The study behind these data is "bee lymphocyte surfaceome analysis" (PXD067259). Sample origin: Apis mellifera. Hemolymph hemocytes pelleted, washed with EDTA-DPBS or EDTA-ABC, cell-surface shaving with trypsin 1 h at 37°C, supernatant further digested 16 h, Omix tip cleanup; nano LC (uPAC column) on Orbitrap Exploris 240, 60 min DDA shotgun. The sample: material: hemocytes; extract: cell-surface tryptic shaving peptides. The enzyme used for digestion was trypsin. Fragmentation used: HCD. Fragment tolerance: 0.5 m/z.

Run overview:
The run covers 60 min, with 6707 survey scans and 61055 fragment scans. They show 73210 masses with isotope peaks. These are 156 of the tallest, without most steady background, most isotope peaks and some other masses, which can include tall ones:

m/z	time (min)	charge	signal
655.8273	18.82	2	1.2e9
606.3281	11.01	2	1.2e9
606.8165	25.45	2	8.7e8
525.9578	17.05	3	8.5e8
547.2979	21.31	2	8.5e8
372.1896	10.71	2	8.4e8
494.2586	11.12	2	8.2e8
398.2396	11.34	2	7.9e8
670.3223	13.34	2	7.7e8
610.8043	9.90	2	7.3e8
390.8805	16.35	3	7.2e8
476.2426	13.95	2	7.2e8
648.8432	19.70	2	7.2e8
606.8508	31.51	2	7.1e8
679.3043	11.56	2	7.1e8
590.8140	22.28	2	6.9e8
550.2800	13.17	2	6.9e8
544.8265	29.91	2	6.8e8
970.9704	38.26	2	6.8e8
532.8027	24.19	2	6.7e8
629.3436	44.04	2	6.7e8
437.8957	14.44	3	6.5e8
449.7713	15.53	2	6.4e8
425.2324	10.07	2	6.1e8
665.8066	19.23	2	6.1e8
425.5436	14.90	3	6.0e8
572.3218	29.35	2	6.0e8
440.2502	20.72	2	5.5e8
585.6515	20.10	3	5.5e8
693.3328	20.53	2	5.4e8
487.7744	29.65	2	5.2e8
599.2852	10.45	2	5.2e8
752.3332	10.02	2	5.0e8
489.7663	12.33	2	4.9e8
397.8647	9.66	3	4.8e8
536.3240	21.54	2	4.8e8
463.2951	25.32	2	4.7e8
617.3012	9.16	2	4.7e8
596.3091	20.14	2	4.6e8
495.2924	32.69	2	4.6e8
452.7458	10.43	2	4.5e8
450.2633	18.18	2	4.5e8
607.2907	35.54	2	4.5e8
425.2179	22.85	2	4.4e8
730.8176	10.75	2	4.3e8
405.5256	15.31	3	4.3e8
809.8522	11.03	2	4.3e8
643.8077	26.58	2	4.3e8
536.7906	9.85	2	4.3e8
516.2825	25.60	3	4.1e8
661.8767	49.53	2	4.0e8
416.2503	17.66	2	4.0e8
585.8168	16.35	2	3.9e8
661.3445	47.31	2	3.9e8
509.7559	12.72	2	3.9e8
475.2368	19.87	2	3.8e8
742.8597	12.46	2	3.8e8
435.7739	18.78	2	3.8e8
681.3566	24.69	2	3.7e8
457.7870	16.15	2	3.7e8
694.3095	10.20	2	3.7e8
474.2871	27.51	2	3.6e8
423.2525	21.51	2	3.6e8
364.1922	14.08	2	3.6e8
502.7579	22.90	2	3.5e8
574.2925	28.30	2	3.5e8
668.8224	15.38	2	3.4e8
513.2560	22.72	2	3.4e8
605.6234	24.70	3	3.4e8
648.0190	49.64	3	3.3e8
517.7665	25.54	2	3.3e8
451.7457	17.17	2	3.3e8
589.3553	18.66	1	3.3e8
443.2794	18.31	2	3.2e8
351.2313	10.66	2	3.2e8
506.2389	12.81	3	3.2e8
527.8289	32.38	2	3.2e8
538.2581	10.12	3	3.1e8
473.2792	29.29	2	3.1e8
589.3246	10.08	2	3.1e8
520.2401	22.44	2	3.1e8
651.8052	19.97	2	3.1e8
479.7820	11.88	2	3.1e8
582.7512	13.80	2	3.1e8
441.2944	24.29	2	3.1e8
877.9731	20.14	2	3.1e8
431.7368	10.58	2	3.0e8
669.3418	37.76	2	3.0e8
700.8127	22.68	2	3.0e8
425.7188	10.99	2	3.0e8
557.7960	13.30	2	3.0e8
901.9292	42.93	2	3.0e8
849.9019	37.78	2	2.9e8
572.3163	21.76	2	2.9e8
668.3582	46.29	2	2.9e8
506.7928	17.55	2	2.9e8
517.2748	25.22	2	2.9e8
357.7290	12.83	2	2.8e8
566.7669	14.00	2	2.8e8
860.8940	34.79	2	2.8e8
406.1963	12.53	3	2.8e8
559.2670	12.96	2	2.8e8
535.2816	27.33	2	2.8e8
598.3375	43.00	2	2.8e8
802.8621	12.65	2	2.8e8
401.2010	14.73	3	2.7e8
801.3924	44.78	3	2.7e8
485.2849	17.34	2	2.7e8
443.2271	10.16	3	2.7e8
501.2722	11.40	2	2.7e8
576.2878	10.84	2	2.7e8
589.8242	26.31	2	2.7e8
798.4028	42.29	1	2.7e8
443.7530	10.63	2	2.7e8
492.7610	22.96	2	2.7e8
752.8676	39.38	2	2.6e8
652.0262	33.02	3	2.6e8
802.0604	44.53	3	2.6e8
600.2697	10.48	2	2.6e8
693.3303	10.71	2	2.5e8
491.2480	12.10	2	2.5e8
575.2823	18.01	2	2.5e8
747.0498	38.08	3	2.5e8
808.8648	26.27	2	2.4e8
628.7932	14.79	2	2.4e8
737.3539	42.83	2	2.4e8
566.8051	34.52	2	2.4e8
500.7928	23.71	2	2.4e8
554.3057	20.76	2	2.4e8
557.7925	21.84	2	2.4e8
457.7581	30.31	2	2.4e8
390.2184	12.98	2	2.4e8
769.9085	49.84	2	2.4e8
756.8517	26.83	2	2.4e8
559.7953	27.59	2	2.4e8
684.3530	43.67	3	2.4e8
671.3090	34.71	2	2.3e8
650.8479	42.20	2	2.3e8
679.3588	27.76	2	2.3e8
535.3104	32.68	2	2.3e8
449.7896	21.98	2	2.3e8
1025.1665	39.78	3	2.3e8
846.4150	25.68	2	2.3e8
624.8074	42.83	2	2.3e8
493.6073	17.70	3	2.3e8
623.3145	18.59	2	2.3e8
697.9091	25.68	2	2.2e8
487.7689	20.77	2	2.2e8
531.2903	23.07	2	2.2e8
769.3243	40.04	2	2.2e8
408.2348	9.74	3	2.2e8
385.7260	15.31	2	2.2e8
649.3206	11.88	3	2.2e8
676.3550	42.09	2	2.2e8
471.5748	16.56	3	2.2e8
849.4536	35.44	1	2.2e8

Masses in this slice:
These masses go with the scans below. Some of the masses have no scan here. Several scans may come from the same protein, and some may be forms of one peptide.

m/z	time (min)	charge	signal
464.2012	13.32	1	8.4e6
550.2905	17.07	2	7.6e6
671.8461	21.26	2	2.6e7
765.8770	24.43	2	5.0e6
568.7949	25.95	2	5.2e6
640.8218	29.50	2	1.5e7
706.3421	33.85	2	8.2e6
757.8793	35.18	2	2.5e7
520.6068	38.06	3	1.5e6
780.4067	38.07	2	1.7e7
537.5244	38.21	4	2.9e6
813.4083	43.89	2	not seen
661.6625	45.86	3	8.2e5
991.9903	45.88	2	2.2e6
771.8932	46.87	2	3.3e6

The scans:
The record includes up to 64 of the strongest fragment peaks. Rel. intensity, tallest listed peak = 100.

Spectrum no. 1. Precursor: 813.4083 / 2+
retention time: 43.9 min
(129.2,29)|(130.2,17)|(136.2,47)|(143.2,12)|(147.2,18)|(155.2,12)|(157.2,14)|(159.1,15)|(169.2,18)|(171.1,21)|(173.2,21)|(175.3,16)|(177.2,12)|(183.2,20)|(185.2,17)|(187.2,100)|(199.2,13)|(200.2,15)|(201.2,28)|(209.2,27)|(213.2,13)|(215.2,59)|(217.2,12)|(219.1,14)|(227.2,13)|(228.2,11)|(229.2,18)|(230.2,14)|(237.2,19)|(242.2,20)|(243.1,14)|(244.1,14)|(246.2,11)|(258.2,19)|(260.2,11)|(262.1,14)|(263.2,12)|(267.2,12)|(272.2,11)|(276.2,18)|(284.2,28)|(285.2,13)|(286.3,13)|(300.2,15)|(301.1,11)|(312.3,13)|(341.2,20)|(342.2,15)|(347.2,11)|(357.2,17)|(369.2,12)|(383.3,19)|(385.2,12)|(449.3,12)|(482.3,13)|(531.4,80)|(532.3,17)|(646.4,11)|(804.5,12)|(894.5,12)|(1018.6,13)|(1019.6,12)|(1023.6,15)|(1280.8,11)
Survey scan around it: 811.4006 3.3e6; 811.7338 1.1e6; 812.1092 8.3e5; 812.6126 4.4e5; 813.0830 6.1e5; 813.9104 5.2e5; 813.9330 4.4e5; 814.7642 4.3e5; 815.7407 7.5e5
Ranked matches:
  TLMSGIETFDPSSLK: 0.99
What each peak is:
(129.2,29) "y1-H2O"|(130.2,17) "?"|(136.2,47) "?"|(143.2,12) "?"|(147.2,18) "y1"|(155.2,12) "?"|(157.2,14) "?"|(159.1,15) "?"|(169.2,18) "?"|(171.1,21) "?"|(173.2,21) "?"|(175.3,16) "?"|(177.2,12) "?"|(183.2,20) "?"|(185.2,17) "?"|(187.2,100) "a2"|(199.2,13) "?"|(200.2,15) "?"|(201.2,28) "?"|(209.2,27) "?"|(213.2,13) "?"|(215.2,59) "b2"|(217.2,12) "?"|(219.1,14) "?"|(227.2,13) "?"|(228.2,11) "?"|(229.2,18) "?"|(230.2,14) "?"|(237.2,19) "?"|(242.2,20) "y2-H2O"|(243.1,14) "?"|(244.1,14) "?"|(246.2,11) "?"|(258.2,19) "?"|(260.2,11) "y2"|(262.1,14) "?"|(263.2,12) "?"|(267.2,12) "?"|(272.2,11) "?"|(276.2,18) "?"|(284.2,28) "?"|(285.2,13) "?"|(286.3,13) "?"|(300.2,15) "?"|(301.1,11) "?"|(312.3,13) "?"|(341.2,20) "?"|(342.2,15) "?"|(347.2,11) "y3"|(357.2,17) "?"|(369.2,12) "?"|(383.3,19) "?"|(385.2,12) "?"|(449.3,12) "?"|(482.3,13) "?"|(531.4,80) "y5"|(532.3,17) "y5 iso1"|(646.4,11) "y6"|(804.5,12) "parent-H2O^2+"|(894.5,12) "y8"|(1018.6,13) "?"|(1019.6,12) "?"|(1023.6,15) "y9"|(1280.8,11) "y12"

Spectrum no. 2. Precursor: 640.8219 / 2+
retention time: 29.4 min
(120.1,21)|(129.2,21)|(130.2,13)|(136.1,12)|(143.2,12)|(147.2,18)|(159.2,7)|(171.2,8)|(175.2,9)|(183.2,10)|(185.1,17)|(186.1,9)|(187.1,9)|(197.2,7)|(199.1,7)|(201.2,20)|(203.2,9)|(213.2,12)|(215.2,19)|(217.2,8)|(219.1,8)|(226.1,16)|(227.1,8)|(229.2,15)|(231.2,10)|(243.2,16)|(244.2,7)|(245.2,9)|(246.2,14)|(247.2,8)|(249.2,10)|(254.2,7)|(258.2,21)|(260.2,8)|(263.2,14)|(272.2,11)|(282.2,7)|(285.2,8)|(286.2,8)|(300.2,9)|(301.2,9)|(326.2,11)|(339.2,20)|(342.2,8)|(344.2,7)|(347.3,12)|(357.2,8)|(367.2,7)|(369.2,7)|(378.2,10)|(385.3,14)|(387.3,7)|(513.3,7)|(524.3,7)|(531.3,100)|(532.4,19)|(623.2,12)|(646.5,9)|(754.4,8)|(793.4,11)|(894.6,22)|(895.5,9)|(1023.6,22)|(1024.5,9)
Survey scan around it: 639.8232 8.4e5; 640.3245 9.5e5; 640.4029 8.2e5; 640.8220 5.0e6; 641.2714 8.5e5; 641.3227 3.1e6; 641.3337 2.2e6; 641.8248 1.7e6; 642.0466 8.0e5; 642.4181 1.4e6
Relative to scan 1, this peptide measures about 345.17 Da lighter. Shared peaks include scan 1's y1, y2, y3, y5, y6, y8 and y9.
Ranked matches:
  SGIETFDPSSLK: 0.99
What each peak is:
(120.1,21) "F immonium"|(129.2,21) "y1-H2O"|(130.2,13) "?"|(136.1,12) "?"|(143.2,12) "?"|(147.2,18) "y1"|(159.2,7) "?"|(171.2,8) "?"|(175.2,9) "?"|(183.2,10) "?"|(185.1,17) "?"|(186.1,9) "?"|(187.1,9) "?"|(197.2,7) "?"|(199.1,7) "?"|(201.2,20) "?"|(203.2,9) "?"|(213.2,12) "?"|(215.2,19) "?"|(217.2,8) "?"|(219.1,8) "?"|(226.1,16) "?"|(227.1,8) "?"|(229.2,15) "?"|(231.2,10) "?"|(243.2,16) "?"|(244.2,7) "?"|(245.2,9) "?"|(246.2,14) "?"|(247.2,8) "?"|(249.2,10) "?"|(254.2,7) "?"|(258.2,21) "b3"|(260.2,8) "y2"|(263.2,14) "?"|(272.2,11) "?"|(282.2,7) "?"|(285.2,8) "?"|(286.2,8) "?"|(300.2,9) "?"|(301.2,9) "?"|(326.2,11) "?"|(339.2,20) "?"|(342.2,8) "?"|(344.2,7) "?"|(347.3,12) "y3"|(357.2,8) "?"|(367.2,7) "?"|(369.2,7) "b4-H2O"|(378.2,10) "?"|(385.3,14) "?"|(387.3,7) "b4"|(513.3,7) "y5-H2O"|(524.3,7) "?"|(531.3,100) "y5"|(532.4,19) "y5 iso1"|(623.2,12) "?"|(646.5,9) "y6"|(754.4,8) "?"|(793.4,11) "y7"|(894.6,22) "y8"|(895.5,9) "y8 iso1"|(1023.6,22) "y9"|(1024.5,9) "y9 iso1"

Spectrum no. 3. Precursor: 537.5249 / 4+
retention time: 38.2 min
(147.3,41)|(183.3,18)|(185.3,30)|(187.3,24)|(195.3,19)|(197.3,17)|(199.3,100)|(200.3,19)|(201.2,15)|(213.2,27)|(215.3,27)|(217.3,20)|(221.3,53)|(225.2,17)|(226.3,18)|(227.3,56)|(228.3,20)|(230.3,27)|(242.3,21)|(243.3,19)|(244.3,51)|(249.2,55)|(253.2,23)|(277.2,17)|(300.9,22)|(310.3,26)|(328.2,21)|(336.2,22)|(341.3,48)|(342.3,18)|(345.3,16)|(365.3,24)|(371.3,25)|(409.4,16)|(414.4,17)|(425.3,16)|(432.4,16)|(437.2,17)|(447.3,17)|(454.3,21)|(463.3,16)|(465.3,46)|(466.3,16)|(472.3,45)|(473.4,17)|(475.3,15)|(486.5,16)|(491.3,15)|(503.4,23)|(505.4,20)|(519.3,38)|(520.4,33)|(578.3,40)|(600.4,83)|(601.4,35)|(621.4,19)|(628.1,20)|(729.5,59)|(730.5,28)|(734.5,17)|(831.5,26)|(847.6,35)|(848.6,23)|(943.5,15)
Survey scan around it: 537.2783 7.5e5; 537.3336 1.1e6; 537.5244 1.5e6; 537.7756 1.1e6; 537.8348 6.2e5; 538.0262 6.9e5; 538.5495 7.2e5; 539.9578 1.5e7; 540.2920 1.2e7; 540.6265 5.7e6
Ranked matches:
  (pyro)-QHSELIHDVETFKPDQLK: 0.99
What each peak is:
(147.3,41) "y1"|(183.3,18) "?"|(185.3,30) "?"|(187.3,24) "?"|(195.3,19) "?"|(197.3,17) "?"|(199.3,100) "?"|(200.3,19) "?"|(201.2,15) "?"|(213.2,27) "?"|(215.3,27) "?"|(217.3,20) "?"|(221.3,53) "a2"|(225.2,17) "?"|(226.3,18) "?"|(227.3,56) "?"|(228.3,20) "?"|(230.3,27) "?"|(242.3,21) "y2-H2O"|(243.3,19) "?"|(244.3,51) "?"|(249.2,55) "b2"|(253.2,23) "?"|(277.2,17) "?"|(300.9,22) "y5^2+"|(310.3,26) "?"|(328.2,21) "?"|(336.2,22) "b3"|(341.3,48) "?"|(342.3,18) "?"|(345.3,16) "?"|(365.3,24) "?"|(371.3,25) "y3-NH3"|(409.4,16) "?"|(414.4,17) "?"|(425.3,16) "?"|(432.4,16) "?"|(437.2,17) "?"|(447.3,17) "b4-H2O"|(454.3,21) "?"|(463.3,16) "?"|(465.3,46) "b4"|(466.3,16) "b4 iso1"|(472.3,45) "b8^2+"|(473.4,17) "?"|(475.3,15) "?"|(486.5,16) "?"|(491.3,15) "?"|(503.4,23) "y4"|(505.4,20) "?"|(519.3,38) "?"|(520.4,33) "?"|(578.3,40) "b5"|(600.4,83) "y5"|(601.4,35) "y5 iso1"|(621.4,19) "?"|(628.1,20) "?"|(729.5,59) "?"|(730.5,28) "?"|(734.5,17) "?"|(831.5,26) "?"|(847.6,35) "?"|(848.6,23) "?"|(943.5,15) "b8"

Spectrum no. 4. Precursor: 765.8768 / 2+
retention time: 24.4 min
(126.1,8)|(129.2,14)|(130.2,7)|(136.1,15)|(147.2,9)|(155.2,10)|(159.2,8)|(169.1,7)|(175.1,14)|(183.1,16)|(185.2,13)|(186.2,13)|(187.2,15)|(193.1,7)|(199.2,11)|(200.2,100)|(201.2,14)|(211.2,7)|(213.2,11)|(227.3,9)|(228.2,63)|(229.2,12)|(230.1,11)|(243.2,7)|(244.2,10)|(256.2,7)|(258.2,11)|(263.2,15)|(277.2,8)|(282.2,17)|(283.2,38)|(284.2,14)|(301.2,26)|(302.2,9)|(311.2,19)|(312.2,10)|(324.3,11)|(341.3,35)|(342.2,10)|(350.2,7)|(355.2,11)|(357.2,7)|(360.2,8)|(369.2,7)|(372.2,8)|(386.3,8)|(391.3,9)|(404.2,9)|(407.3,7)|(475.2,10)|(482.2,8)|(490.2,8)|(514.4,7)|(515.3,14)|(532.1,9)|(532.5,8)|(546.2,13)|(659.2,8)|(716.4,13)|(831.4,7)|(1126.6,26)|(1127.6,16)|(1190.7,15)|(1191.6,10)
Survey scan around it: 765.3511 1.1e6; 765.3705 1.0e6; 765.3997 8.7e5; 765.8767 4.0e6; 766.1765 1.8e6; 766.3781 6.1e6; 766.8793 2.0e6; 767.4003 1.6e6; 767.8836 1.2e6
Ranked matches:
  NLLPDM(ox)DAIQQEK: 0.99
What each peak is:
(126.1,8) "?"|(129.2,14) "y1-H2O"|(130.2,7) "?"|(136.1,15) "?"|(147.2,9) "y1"|(155.2,10) "?"|(159.2,8) "?"|(169.1,7) "?"|(175.1,14) "?"|(183.1,16) "?"|(185.2,13) "?"|(186.2,13) "?"|(187.2,15) "?"|(193.1,7) "?"|(199.2,11) "?"|(200.2,100) "a2"|(201.2,14) "?"|(211.2,7) "b2-NH3"|(213.2,11) "?"|(227.3,9) "?"|(228.2,63) "b2"|(229.2,12) "?"|(230.1,11) "?"|(243.2,7) "?"|(244.2,10) "?"|(256.2,7) "?"|(258.2,11) "y2-H2O"|(263.2,15) "?"|(277.2,8) "?"|(282.2,17) "?"|(283.2,38) "?"|(284.2,14) "?"|(301.2,26) "?"|(302.2,9) "?"|(311.2,19) "?"|(312.2,10) "?"|(324.3,11) "b3-NH3"|(341.3,35) "b3"|(342.2,10) "?"|(350.2,7) "?"|(355.2,11) "?"|(357.2,7) "?"|(360.2,8) "?"|(369.2,7) "?"|(372.2,8) "?"|(386.3,8) "y3-H2O"|(391.3,9) "?"|(404.2,9) "y3"|(407.3,7) "y7-H2O^2+"|(475.2,10) "?"|(482.2,8) "?"|(490.2,8) "?"|(514.4,7) "y4-H2O"|(515.3,14) "y4-NH3"|(532.1,9) "?"|(532.5,8) "y4"|(546.2,13) "?"|(659.2,8) "?"|(716.4,13) "y6"|(831.4,7) "y7"|(1126.6,26) "?"|(1127.6,16) "b10"|(1190.7,15) "y10"|(1191.6,10) "y10 iso1"

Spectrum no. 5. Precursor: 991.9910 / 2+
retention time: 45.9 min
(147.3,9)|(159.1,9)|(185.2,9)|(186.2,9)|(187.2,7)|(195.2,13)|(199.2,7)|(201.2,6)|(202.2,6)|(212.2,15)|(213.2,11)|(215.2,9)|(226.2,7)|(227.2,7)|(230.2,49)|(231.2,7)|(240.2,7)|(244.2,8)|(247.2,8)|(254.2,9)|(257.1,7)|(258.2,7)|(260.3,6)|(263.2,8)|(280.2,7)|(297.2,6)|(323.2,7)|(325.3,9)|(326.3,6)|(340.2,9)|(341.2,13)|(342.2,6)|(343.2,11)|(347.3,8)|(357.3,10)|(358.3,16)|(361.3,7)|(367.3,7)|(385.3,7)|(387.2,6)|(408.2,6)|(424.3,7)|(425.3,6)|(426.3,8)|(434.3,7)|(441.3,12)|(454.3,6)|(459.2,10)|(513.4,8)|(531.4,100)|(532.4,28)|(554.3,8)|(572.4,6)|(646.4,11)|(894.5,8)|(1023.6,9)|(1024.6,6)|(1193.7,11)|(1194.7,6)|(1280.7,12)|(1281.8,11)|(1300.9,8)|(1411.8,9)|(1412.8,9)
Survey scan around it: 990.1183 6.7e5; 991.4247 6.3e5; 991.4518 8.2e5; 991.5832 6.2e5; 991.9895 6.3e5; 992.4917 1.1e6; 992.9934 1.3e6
Compared with scan 1, the neutral mass is about 357.17 Da heavier. Recurring here: that scan's y1, y2, y3, y5, y6, y8, y9 and y12. Moved by the same mass: scan 1's b2 to 572.4 (b5 here).
Ranked matches:
  TQQTLMSGIETFDPSSLK: 0.99
What each peak is:
(147.3,9) "y1"|(159.1,9) "?"|(185.2,9) "?"|(186.2,9) "?"|(187.2,7) "?"|(195.2,13) "?"|(199.2,7) "?"|(201.2,6) "?"|(202.2,6) "a2"|(212.2,15) "b2-H2O"|(213.2,11) "?"|(215.2,9) "?"|(226.2,7) "?"|(227.2,7) "?"|(230.2,49) "b2"|(231.2,7) "?"|(240.2,7) "?"|(244.2,8) "?"|(247.2,8) "?"|(254.2,9) "?"|(257.1,7) "?"|(258.2,7) "?"|(260.3,6) "y2"|(263.2,8) "?"|(280.2,7) "?"|(297.2,6) "?"|(323.2,7) "?"|(325.3,9) "?"|(326.3,6) "?"|(340.2,9) "b3-H2O"|(341.2,13) "b3-NH3"|(342.2,6) "?"|(343.2,11) "?"|(347.3,8) "y3"|(357.3,10) "?"|(358.3,16) "b3"|(361.3,7) "?"|(367.3,7) "?"|(385.3,7) "?"|(387.2,6) "?"|(408.2,6) "?"|(424.3,7) "?"|(425.3,6) "?"|(426.3,8) "?"|(434.3,7) "y4"|(441.3,12) "b4-H2O"|(454.3,6) "?"|(459.2,10) "b4"|(513.4,8) "y5-H2O"|(531.4,100) "y5"|(532.4,28) "y5 iso1"|(554.3,8) "b5-H2O"|(572.4,6) "b5"|(646.4,11) "y6"|(894.5,8) "y8"|(1023.6,9) "y9"|(1024.6,6) "y9 iso1"|(1193.7,11) "y11"|(1194.7,6) "y11 iso1"|(1280.7,12) "y12"|(1281.8,11) "y12 iso1"|(1300.9,8) "?"|(1411.8,9) "y13"|(1412.8,9) "y13 iso1"

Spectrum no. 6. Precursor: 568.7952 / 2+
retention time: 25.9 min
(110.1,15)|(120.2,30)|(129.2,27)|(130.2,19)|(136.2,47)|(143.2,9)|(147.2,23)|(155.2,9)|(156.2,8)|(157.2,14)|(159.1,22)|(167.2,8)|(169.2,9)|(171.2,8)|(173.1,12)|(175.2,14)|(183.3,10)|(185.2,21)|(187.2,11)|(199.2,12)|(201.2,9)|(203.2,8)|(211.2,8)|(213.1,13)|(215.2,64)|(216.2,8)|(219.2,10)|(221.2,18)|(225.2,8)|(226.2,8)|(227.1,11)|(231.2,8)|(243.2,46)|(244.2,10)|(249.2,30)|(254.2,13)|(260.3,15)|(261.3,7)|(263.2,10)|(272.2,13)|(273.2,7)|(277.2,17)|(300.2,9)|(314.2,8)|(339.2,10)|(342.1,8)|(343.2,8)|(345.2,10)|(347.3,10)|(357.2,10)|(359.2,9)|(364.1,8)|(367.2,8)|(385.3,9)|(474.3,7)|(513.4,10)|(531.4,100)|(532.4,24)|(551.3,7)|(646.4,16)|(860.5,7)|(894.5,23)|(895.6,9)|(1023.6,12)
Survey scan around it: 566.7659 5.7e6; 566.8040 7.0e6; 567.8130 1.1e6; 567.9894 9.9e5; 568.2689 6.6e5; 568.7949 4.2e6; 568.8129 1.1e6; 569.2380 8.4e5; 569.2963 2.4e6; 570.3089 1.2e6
Compared with scan 2, this peptide measures about 144.05 Da lighter. Recurring here: that scan's y1, y2, y3, y5, y6, y8 and y9. Shifted by that mass: scan 2's b4 to 243.2 (b2 here).
Ranked matches:
  IETFDPSSLK: 0.99
What each peak is:
(110.1,15) "?"|(120.2,30) "F immonium"|(129.2,27) "y1-H2O"|(130.2,19) "?"|(136.2,47) "?"|(143.2,9) "?"|(147.2,23) "y1"|(155.2,9) "?"|(156.2,8) "?"|(157.2,14) "?"|(159.1,22) "?"|(167.2,8) "?"|(169.2,9) "?"|(171.2,8) "?"|(173.1,12) "?"|(175.2,14) "?"|(183.3,10) "?"|(185.2,21) "?"|(187.2,11) "?"|(199.2,12) "?"|(201.2,9) "?"|(203.2,8) "?"|(211.2,8) "?"|(213.1,13) "?"|(215.2,64) "a2"|(216.2,8) "?"|(219.2,10) "?"|(221.2,18) "?"|(225.2,8) "b2-H2O"|(226.2,8) "?"|(227.1,11) "?"|(231.2,8) "?"|(243.2,46) "b2"|(244.2,10) "?"|(249.2,30) "?"|(254.2,13) "?"|(260.3,15) "y2"|(261.3,7) "?"|(263.2,10) "?"|(272.2,13) "?"|(273.2,7) "?"|(277.2,17) "?"|(300.2,9) "?"|(314.2,8) "?"|(339.2,10) "?"|(342.1,8) "?"|(343.2,8) "?"|(345.2,10) "?"|(347.3,10) "y3"|(357.2,10) "?"|(359.2,9) "?"|(364.1,8) "?"|(367.2,8) "?"|(385.3,9) "?"|(474.3,7) "b4-NH3"|(513.4,10) "y5-H2O"|(531.4,100) "y5"|(532.4,24) "y5 iso1"|(551.3,7) "?"|(646.4,16) "y6"|(860.5,7) "b8-NH3"|(894.5,23) "y8"|(895.6,9) "y8 iso1"|(1023.6,12) "y9"

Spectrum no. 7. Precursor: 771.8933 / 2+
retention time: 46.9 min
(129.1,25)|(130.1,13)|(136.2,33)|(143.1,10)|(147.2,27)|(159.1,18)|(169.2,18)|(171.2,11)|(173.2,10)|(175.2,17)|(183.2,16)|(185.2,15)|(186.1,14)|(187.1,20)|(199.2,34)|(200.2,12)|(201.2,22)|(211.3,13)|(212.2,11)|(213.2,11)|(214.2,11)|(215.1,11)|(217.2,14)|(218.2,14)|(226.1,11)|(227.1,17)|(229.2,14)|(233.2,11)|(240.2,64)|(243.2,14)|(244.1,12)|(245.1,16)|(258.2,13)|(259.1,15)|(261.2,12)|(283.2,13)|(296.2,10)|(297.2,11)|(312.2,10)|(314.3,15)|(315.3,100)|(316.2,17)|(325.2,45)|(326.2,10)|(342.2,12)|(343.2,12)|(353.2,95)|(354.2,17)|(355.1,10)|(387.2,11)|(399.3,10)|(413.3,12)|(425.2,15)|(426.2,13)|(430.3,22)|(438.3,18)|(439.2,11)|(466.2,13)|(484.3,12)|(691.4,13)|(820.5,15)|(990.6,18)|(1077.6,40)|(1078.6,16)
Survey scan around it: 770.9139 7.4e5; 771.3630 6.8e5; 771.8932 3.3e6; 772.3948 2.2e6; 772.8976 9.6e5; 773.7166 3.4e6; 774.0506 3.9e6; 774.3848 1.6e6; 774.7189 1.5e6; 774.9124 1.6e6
Ranked matches:
  (pyro)-QQLISGIENFDPAK: 0.99
What each peak is:
(129.1,25) "y1-H2O"|(130.1,13) "?"|(136.2,33) "?"|(143.1,10) "?"|(147.2,27) "y1"|(159.1,18) "?"|(169.2,18) "?"|(171.2,11) "?"|(173.2,10) "?"|(175.2,17) "?"|(183.2,16) "?"|(185.2,15) "?"|(186.1,14) "?"|(187.1,20) "?"|(199.2,34) "?"|(200.2,12) "?"|(201.2,22) "y2-NH3"|(211.3,13) "?"|(212.2,11) "?"|(213.2,11) "?"|(214.2,11) "?"|(215.1,11) "?"|(217.2,14) "?"|(218.2,14) "y2"|(226.1,11) "?"|(227.1,17) "?"|(229.2,14) "?"|(233.2,11) "?"|(240.2,64) "b2"|(243.2,14) "?"|(244.1,12) "?"|(245.1,16) "?"|(258.2,13) "?"|(259.1,15) "?"|(261.2,12) "?"|(283.2,13) "?"|(296.2,10) "?"|(297.2,11) "y3-H2O"|(312.2,10) "?"|(314.3,15) "?"|(315.3,100) "y3"|(316.2,17) "?"|(325.2,45) "a3"|(326.2,10) "?"|(342.2,12) "?"|(343.2,12) "?"|(353.2,95) "b3"|(354.2,17) "b3 iso1"|(355.1,10) "?"|(387.2,11) "?"|(399.3,10) "?"|(413.3,12) "y4-NH3"|(425.2,15) "?"|(426.2,13) "?"|(430.3,22) "y4"|(438.3,18) "a4"|(439.2,11) "?"|(466.2,13) "b4"|(484.3,12) "?"|(691.4,13) "y6"|(820.5,15) "y7"|(990.6,18) "y9"|(1077.6,40) "y10"|(1078.6,16) "y10 iso1"

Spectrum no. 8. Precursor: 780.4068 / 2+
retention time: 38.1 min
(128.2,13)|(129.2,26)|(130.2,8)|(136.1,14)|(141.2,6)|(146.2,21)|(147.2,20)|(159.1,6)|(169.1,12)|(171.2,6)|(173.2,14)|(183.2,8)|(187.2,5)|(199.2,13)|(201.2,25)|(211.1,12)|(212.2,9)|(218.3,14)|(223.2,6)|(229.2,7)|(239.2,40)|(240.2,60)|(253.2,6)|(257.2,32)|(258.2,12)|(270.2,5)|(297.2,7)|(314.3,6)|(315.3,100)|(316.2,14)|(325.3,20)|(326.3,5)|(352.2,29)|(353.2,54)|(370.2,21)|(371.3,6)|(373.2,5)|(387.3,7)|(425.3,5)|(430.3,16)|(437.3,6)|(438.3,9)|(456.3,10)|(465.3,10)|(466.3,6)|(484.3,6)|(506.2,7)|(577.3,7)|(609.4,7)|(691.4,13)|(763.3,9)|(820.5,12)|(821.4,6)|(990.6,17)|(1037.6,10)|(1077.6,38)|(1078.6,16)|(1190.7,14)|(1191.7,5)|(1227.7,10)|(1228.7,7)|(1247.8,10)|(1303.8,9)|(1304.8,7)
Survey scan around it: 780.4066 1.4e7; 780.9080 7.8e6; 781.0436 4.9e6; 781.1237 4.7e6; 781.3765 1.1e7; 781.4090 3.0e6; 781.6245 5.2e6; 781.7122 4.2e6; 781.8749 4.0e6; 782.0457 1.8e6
Against scan 7, this peptide measures about 17.03 Da heavier. Recurring here: that scan's y1, y2, y3, y4, y6, y7, y9 and y10. Moved by the same mass: scan 7's b2 to 257.2, b3 to 370.2.
Ranked matches:
  QQLISGIENFDPAK: 0.99
What each peak is:
(128.2,13) "?"|(129.2,26) "y1-H2O"|(130.2,8) "?"|(136.1,14) "?"|(141.2,6) "?"|(146.2,21) "?"|(147.2,20) "y1"|(159.1,6) "?"|(169.1,12) "?"|(171.2,6) "?"|(173.2,14) "?"|(183.2,8) "?"|(187.2,5) "?"|(199.2,13) "?"|(201.2,25) "y2-NH3"|(211.1,12) "?"|(212.2,9) "?"|(218.3,14) "y2"|(223.2,6) "?"|(229.2,7) "a2"|(239.2,40) "b2-H2O"|(240.2,60) "b2-NH3"|(253.2,6) "?"|(257.2,32) "b2"|(258.2,12) "?"|(270.2,5) "?"|(297.2,7) "y3-H2O"|(314.3,6) "?"|(315.3,100) "y3"|(316.2,14) "?"|(325.3,20) "?"|(326.3,5) "?"|(352.2,29) "b3-H2O"|(353.2,54) "b3-NH3"|(370.2,21) "b3"|(371.3,6) "b3 iso1"|(373.2,5) "?"|(387.3,7) "?"|(425.3,5) "?"|(430.3,16) "y4"|(437.3,6) "?"|(438.3,9) "?"|(456.3,10) "?"|(465.3,10) "b4-H2O"|(466.3,6) "?"|(484.3,6) "?"|(506.2,7) "?"|(577.3,7) "y5"|(609.4,7) "b6-H2O"|(691.4,13) "y6"|(763.3,9) "?"|(820.5,12) "y7"|(821.4,6) "y7 iso1"|(990.6,17) "y9"|(1037.6,10) "?"|(1077.6,38) "y10"|(1078.6,16) "y10 iso1"|(1190.7,14) "y11"|(1191.7,5) "y11 iso1"|(1227.7,10) "b11-H2O"|(1228.7,7) "?"|(1247.8,10) "?"|(1303.8,9) "y12"|(1304.8,7) "y12 iso1"

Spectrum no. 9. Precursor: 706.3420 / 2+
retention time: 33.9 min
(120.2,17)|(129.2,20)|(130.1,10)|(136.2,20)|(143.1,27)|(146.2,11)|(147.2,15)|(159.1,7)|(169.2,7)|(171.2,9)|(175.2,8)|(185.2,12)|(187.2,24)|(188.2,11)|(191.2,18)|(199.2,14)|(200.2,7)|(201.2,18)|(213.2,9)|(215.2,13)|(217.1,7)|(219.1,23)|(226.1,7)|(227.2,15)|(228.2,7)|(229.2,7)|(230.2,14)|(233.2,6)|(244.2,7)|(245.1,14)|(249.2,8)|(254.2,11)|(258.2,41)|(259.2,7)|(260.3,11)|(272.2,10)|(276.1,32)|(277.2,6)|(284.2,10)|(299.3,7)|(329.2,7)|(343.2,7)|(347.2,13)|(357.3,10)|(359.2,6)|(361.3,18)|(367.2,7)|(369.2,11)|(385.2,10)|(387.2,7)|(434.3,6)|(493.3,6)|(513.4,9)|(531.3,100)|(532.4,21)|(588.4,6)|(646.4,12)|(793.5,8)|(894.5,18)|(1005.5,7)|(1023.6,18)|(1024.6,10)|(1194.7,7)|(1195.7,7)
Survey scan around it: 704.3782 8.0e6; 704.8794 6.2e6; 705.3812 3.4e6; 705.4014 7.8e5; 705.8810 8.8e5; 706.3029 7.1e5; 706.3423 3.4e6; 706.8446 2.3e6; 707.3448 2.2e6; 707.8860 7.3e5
Against scan 2, the neutral mass is about 131.04 Da heavier. The peaks in common include scan 2's y1, y2, y3, y5, y6, y7, y8 and y9.
Ranked matches:
  MSGIETFDPSSLK: 0.99
What each peak is:
(120.2,17) "F immonium"|(129.2,20) "y1-H2O"|(130.1,10) "?"|(136.2,20) "?"|(143.1,27) "?"|(146.2,11) "?"|(147.2,15) "y1"|(159.1,7) "?"|(169.2,7) "?"|(171.2,9) "?"|(175.2,8) "?"|(185.2,12) "?"|(187.2,24) "?"|(188.2,11) "?"|(191.2,18) "a2"|(199.2,14) "?"|(200.2,7) "?"|(201.2,18) "b2-H2O"|(213.2,9) "?"|(215.2,13) "?"|(217.1,7) "?"|(219.1,23) "b2"|(226.1,7) "?"|(227.2,15) "?"|(228.2,7) "?"|(229.2,7) "?"|(230.2,14) "?"|(233.2,6) "?"|(244.2,7) "?"|(245.1,14) "?"|(249.2,8) "?"|(254.2,11) "?"|(258.2,41) "b3-H2O"|(259.2,7) "?"|(260.3,11) "y2"|(272.2,10) "?"|(276.1,32) "b3"|(277.2,6) "?"|(284.2,10) "?"|(299.3,7) "?"|(329.2,7) "y3-H2O"|(343.2,7) "?"|(347.2,13) "y3"|(357.3,10) "?"|(359.2,6) "?"|(361.3,18) "a4"|(367.2,7) "?"|(369.2,11) "?"|(385.2,10) "?"|(387.2,7) "?"|(434.3,6) "y4"|(493.3,6) "?"|(513.4,9) "y5-H2O"|(531.3,100) "y5"|(532.4,21) "y5 iso1"|(588.4,6) "y11-H2O^2+"|(646.4,12) "y6"|(793.5,8) "y7"|(894.5,18) "y8"|(1005.5,7) "y9-H2O"|(1023.6,18) "y9"|(1024.6,10) "y9 iso1"|(1194.7,7) "?"|(1195.7,7) "?"

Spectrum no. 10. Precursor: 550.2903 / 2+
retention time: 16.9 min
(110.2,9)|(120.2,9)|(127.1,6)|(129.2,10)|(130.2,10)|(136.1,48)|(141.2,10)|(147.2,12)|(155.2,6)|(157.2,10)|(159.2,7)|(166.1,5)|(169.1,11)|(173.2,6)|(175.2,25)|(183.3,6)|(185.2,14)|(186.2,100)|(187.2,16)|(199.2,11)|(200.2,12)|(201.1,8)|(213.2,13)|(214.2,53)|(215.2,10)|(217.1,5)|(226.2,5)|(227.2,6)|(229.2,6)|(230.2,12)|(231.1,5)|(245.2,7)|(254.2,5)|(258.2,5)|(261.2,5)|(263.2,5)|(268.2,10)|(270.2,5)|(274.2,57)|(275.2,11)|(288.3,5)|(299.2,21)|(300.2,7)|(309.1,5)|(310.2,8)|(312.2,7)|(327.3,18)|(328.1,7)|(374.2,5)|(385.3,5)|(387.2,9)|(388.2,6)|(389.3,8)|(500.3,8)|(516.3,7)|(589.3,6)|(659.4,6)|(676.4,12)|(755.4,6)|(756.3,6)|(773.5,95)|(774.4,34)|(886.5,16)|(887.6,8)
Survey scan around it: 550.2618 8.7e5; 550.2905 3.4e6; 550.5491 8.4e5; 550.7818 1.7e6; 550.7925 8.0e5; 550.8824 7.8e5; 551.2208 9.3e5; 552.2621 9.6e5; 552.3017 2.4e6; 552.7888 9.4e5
Ranked matches:
  NVLPSAEDVR: 0.99
What each peak is:
(110.2,9) "?"|(120.2,9) "?"|(127.1,6) "?"|(129.2,10) "?"|(130.2,10) "?"|(136.1,48) "?"|(141.2,10) "?"|(147.2,12) "?"|(155.2,6) "?"|(157.2,10) "y1-H2O"|(159.2,7) "?"|(166.1,5) "?"|(169.1,11) "?"|(173.2,6) "?"|(175.2,25) "y1"|(183.3,6) "?"|(185.2,14) "?"|(186.2,100) "a2"|(187.2,16) "?"|(199.2,11) "?"|(200.2,12) "?"|(201.1,8) "?"|(213.2,13) "?"|(214.2,53) "b2"|(215.2,10) "?"|(217.1,5) "?"|(226.2,5) "?"|(227.2,6) "?"|(229.2,6) "?"|(230.2,12) "?"|(231.1,5) "?"|(245.2,7) "?"|(254.2,5) "?"|(258.2,5) "?"|(261.2,5) "?"|(263.2,5) "?"|(268.2,10) "?"|(270.2,5) "?"|(274.2,57) "y2"|(275.2,11) "?"|(288.3,5) "?"|(299.2,21) "a3"|(300.2,7) "?"|(309.1,5) "?"|(310.2,8) "b3-NH3"|(312.2,7) "?"|(327.3,18) "b3"|(328.1,7) "?"|(374.2,5) "?"|(385.3,5) "?"|(387.2,9) "y7^2+"|(388.2,6) "?"|(389.3,8) "y3"|(500.3,8) "y4-H2O"|(516.3,7) "?"|(589.3,6) "y5"|(659.4,6) "y6-NH3"|(676.4,12) "y6"|(755.4,6) "y7-H2O"|(756.3,6) "y7-NH3"|(773.5,95) "y7"|(774.4,34) "y7 iso1"|(886.5,16) "y8"|(887.6,8) "y8 iso1"

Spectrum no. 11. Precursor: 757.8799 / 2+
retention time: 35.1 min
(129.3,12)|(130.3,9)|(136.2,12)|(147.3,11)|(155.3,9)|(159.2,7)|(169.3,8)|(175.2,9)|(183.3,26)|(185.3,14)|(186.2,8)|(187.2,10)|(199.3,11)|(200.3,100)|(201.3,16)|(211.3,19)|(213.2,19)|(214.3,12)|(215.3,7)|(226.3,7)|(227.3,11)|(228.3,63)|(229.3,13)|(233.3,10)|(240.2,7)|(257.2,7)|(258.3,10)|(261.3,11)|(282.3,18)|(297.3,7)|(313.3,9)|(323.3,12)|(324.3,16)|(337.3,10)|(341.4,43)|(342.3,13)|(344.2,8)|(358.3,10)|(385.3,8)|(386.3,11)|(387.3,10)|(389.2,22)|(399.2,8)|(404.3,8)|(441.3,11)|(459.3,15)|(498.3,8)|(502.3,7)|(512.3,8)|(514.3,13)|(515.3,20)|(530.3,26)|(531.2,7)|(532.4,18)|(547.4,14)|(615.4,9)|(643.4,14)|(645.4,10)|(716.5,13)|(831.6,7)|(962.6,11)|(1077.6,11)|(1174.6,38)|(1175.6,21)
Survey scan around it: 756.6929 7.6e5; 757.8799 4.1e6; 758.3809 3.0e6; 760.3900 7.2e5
Relative to scan 4, this peptide measures about 15.99 Da lighter. The peaks in common include that scan's b2, b3, y1, y3, y4, y6 and y7. Shifted by that mass: scan 4's y10 to 1174.6.
Ranked matches:
  NLLPDMDAIQQEK: 0.99
What each peak is:
(129.3,12) "y1-H2O"|(130.3,9) "?"|(136.2,12) "?"|(147.3,11) "y1"|(155.3,9) "?"|(159.2,7) "?"|(169.3,8) "?"|(175.2,9) "?"|(183.3,26) "?"|(185.3,14) "?"|(186.2,8) "?"|(187.2,10) "?"|(199.3,11) "?"|(200.3,100) "a2"|(201.3,16) "?"|(211.3,19) "b2-NH3"|(213.2,19) "?"|(214.3,12) "?"|(215.3,7) "?"|(226.3,7) "?"|(227.3,11) "?"|(228.3,63) "b2"|(229.3,13) "?"|(233.3,10) "?"|(240.2,7) "?"|(257.2,7) "?"|(258.3,10) "y2-H2O"|(261.3,11) "?"|(282.3,18) "?"|(297.3,7) "?"|(313.3,9) "a3"|(323.3,12) "b3-H2O"|(324.3,16) "b3-NH3"|(337.3,10) "?"|(341.4,43) "b3"|(342.3,13) "?"|(344.2,8) "?"|(358.3,10) "?"|(385.3,8) "?"|(386.3,11) "y3-H2O"|(387.3,10) "?"|(389.2,22) "?"|(399.2,8) "?"|(404.3,8) "y3"|(441.3,11) "?"|(459.3,15) "?"|(498.3,8) "?"|(502.3,7) "?"|(512.3,8) "?"|(514.3,13) "y4-H2O"|(515.3,20) "y4-NH3"|(530.3,26) "?"|(531.2,7) "?"|(532.4,18) "y4"|(547.4,14) "?"|(615.4,9) "?"|(643.4,14) "?"|(645.4,10) "y5"|(716.5,13) "y6"|(831.6,7) "y7"|(962.6,11) "y8"|(1077.6,11) "y9"|(1174.6,38) "y10"|(1175.6,21) "y10 iso1"

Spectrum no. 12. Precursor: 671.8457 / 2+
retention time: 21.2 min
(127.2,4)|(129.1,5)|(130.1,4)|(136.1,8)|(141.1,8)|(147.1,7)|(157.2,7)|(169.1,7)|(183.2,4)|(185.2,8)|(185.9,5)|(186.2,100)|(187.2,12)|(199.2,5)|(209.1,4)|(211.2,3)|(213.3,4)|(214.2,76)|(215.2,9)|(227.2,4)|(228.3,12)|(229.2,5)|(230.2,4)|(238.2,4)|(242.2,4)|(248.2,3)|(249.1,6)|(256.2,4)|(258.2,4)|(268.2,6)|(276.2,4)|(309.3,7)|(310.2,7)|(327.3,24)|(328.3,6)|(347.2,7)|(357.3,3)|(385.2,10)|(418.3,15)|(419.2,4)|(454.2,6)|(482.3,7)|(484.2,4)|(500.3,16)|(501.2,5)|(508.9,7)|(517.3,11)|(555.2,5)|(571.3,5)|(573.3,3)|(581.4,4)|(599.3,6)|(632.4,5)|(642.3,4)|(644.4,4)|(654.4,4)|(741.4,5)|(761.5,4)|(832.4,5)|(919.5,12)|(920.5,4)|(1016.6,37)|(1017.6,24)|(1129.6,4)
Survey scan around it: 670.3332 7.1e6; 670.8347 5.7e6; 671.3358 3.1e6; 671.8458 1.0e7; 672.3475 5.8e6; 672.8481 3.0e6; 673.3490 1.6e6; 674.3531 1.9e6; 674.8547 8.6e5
Ranked matches:
  NVLPSAEDVAAEK: 0.99
What each peak is:
(127.2,4) "?"|(129.1,5) "y1-H2O"|(130.1,4) "?"|(136.1,8) "?"|(141.1,8) "?"|(147.1,7) "y1"|(157.2,7) "?"|(169.1,7) "?"|(183.2,4) "?"|(185.2,8) "?"|(185.9,5) "?"|(186.2,100) "a2"|(187.2,12) "?"|(199.2,5) "?"|(209.1,4) "?"|(211.2,3) "?"|(213.3,4) "?"|(214.2,76) "b2"|(215.2,9) "?"|(227.2,4) "?"|(228.3,12) "?"|(229.2,5) "?"|(230.2,4) "?"|(238.2,4) "?"|(242.2,4) "?"|(248.2,3) "?"|(249.1,6) "?"|(256.2,4) "?"|(258.2,4) "y2-H2O"|(268.2,6) "?"|(276.2,4) "y2"|(309.3,7) "b3-H2O"|(310.2,7) "b3-NH3"|(327.3,24) "b3"|(328.3,6) "?"|(347.2,7) "y3"|(357.3,3) "?"|(385.2,10) "?"|(418.3,15) "y4"|(419.2,4) "y4 iso1"|(454.2,6) "?"|(482.3,7) "?"|(484.2,4) "?"|(500.3,16) "?"|(501.2,5) "?"|(508.9,7) "y10^2+"|(517.3,11) "y5"|(555.2,5) "?"|(571.3,5) "?"|(573.3,3) "?"|(581.4,4) "?"|(599.3,6) "?"|(632.4,5) "y6"|(642.3,4) "?"|(644.4,4) "?"|(654.4,4) "?"|(741.4,5) "?"|(761.5,4) "y7"|(832.4,5) "y8"|(919.5,12) "y9"|(920.5,4) "y9 iso1"|(1016.6,37) "y10"|(1017.6,24) "y10 iso1"|(1129.6,4) "y11"

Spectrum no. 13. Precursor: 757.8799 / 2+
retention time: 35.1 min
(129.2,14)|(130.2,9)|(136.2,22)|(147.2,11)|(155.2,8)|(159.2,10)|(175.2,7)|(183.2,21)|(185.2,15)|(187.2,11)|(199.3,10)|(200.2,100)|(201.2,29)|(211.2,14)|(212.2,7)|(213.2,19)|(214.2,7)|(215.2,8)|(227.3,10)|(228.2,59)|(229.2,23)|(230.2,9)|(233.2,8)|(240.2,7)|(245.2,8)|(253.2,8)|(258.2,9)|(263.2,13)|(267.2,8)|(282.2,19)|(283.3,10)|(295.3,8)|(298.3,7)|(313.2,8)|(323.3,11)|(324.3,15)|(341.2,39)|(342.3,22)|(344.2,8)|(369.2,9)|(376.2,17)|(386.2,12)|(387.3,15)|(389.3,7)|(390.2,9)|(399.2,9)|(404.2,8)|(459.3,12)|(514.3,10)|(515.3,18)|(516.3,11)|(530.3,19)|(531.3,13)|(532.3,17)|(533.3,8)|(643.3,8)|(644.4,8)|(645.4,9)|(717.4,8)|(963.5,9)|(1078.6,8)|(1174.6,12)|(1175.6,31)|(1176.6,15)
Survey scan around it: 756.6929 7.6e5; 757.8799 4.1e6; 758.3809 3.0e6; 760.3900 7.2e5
The same precursor as scan 11 and at about the same time. The peaks in common include that scan's b2, b3, y1, y3, y4, y5 and y10.
Ranked matches:
  NLLPDMDAIQQEK: 0.99
What each peak is:
(129.2,14) "y1-H2O"|(130.2,9) "?"|(136.2,22) "?"|(147.2,11) "y1"|(155.2,8) "?"|(159.2,10) "?"|(175.2,7) "?"|(183.2,21) "?"|(185.2,15) "?"|(187.2,11) "?"|(199.3,10) "?"|(200.2,100) "a2"|(201.2,29) "?"|(211.2,14) "b2-NH3"|(212.2,7) "?"|(213.2,19) "?"|(214.2,7) "?"|(215.2,8) "?"|(227.3,10) "?"|(228.2,59) "b2"|(229.2,23) "?"|(230.2,9) "?"|(233.2,8) "?"|(240.2,7) "?"|(245.2,8) "?"|(253.2,8) "?"|(258.2,9) "y2-H2O"|(263.2,13) "?"|(267.2,8) "?"|(282.2,19) "?"|(283.3,10) "?"|(295.3,8) "?"|(298.3,7) "?"|(313.2,8) "a3"|(323.3,11) "b3-H2O"|(324.3,15) "b3-NH3"|(341.2,39) "b3"|(342.3,22) "?"|(344.2,8) "?"|(369.2,9) "?"|(376.2,17) "?"|(386.2,12) "y3-H2O"|(387.3,15) "y3-NH3"|(389.3,7) "?"|(390.2,9) "?"|(399.2,9) "?"|(404.2,8) "y3"|(459.3,12) "?"|(514.3,10) "y4-H2O"|(515.3,18) "y4-NH3"|(516.3,11) "?"|(530.3,19) "?"|(531.3,13) "?"|(532.3,17) "y4"|(533.3,8) "?"|(643.3,8) "?"|(644.4,8) "y11^2+"|(645.4,9) "y5"|(717.4,8) "?"|(963.5,9) "?"|(1078.6,8) "?"|(1174.6,12) "y10"|(1175.6,31) "?"|(1176.6,15) "?"

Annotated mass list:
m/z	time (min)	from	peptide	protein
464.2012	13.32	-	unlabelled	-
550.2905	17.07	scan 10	NVLPSAEDVR	Thymosin beta isoform X1 (A0A7M7IHY4)
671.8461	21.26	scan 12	NVLPSAEDVAAEK	a variant or close relative of Thymosin beta isoform X1 (A0A7M7IHY4)
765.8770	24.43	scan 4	NLLPDM(ox)DAIQQEK	Thymosin beta isoform X1 (A0A7M7IHY4)
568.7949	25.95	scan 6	IETFDPSSLK	Thymosin beta isoform X1 (A0A7M7IHY4)
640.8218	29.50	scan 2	SGIETFDPSSLK	Thymosin beta isoform X1 (A0A7M7IHY4)
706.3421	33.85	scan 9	MSGIETFDPSSLK	Thymosin beta isoform X1 (A0A7M7IHY4)
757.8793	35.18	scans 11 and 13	NLLPDMDAIQQEK	Thymosin beta isoform X1 (A0A7M7IHY4)
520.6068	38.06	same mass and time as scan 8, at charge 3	QQLISGIENFDPAK	Thymosin beta isoform X1 (A0A7M7IHY4)
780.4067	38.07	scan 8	QQLISGIENFDPAK	Thymosin beta isoform X1 (A0A7M7IHY4)
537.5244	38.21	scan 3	(pyro)-QHSELIHDVETFKPDQLK	Thymosin beta isoform X1 (A0A7M7IHY4)
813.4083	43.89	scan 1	TLMSGIETFDPSSLK	Thymosin beta isoform X1 (A0A7M7IHY4)
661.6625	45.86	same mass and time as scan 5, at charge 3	TQQTLMSGIETFDPSSLK	Thymosin beta isoform X1 (A0A7M7IHY4)
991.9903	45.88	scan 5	TQQTLMSGIETFDPSSLK	Thymosin beta isoform X1 (A0A7M7IHY4)
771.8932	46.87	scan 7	(pyro)-QQLISGIENFDPAK	Thymosin beta isoform X1 (A0A7M7IHY4)

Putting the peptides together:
- Scans 1, 2, 3, 4, 5, 6, 7, 8, 9, 10, 11, 12 and 13: 10 peptides of Thymosin beta isoform X1 (551528, A0A7M7IHY4) or of its close relatives.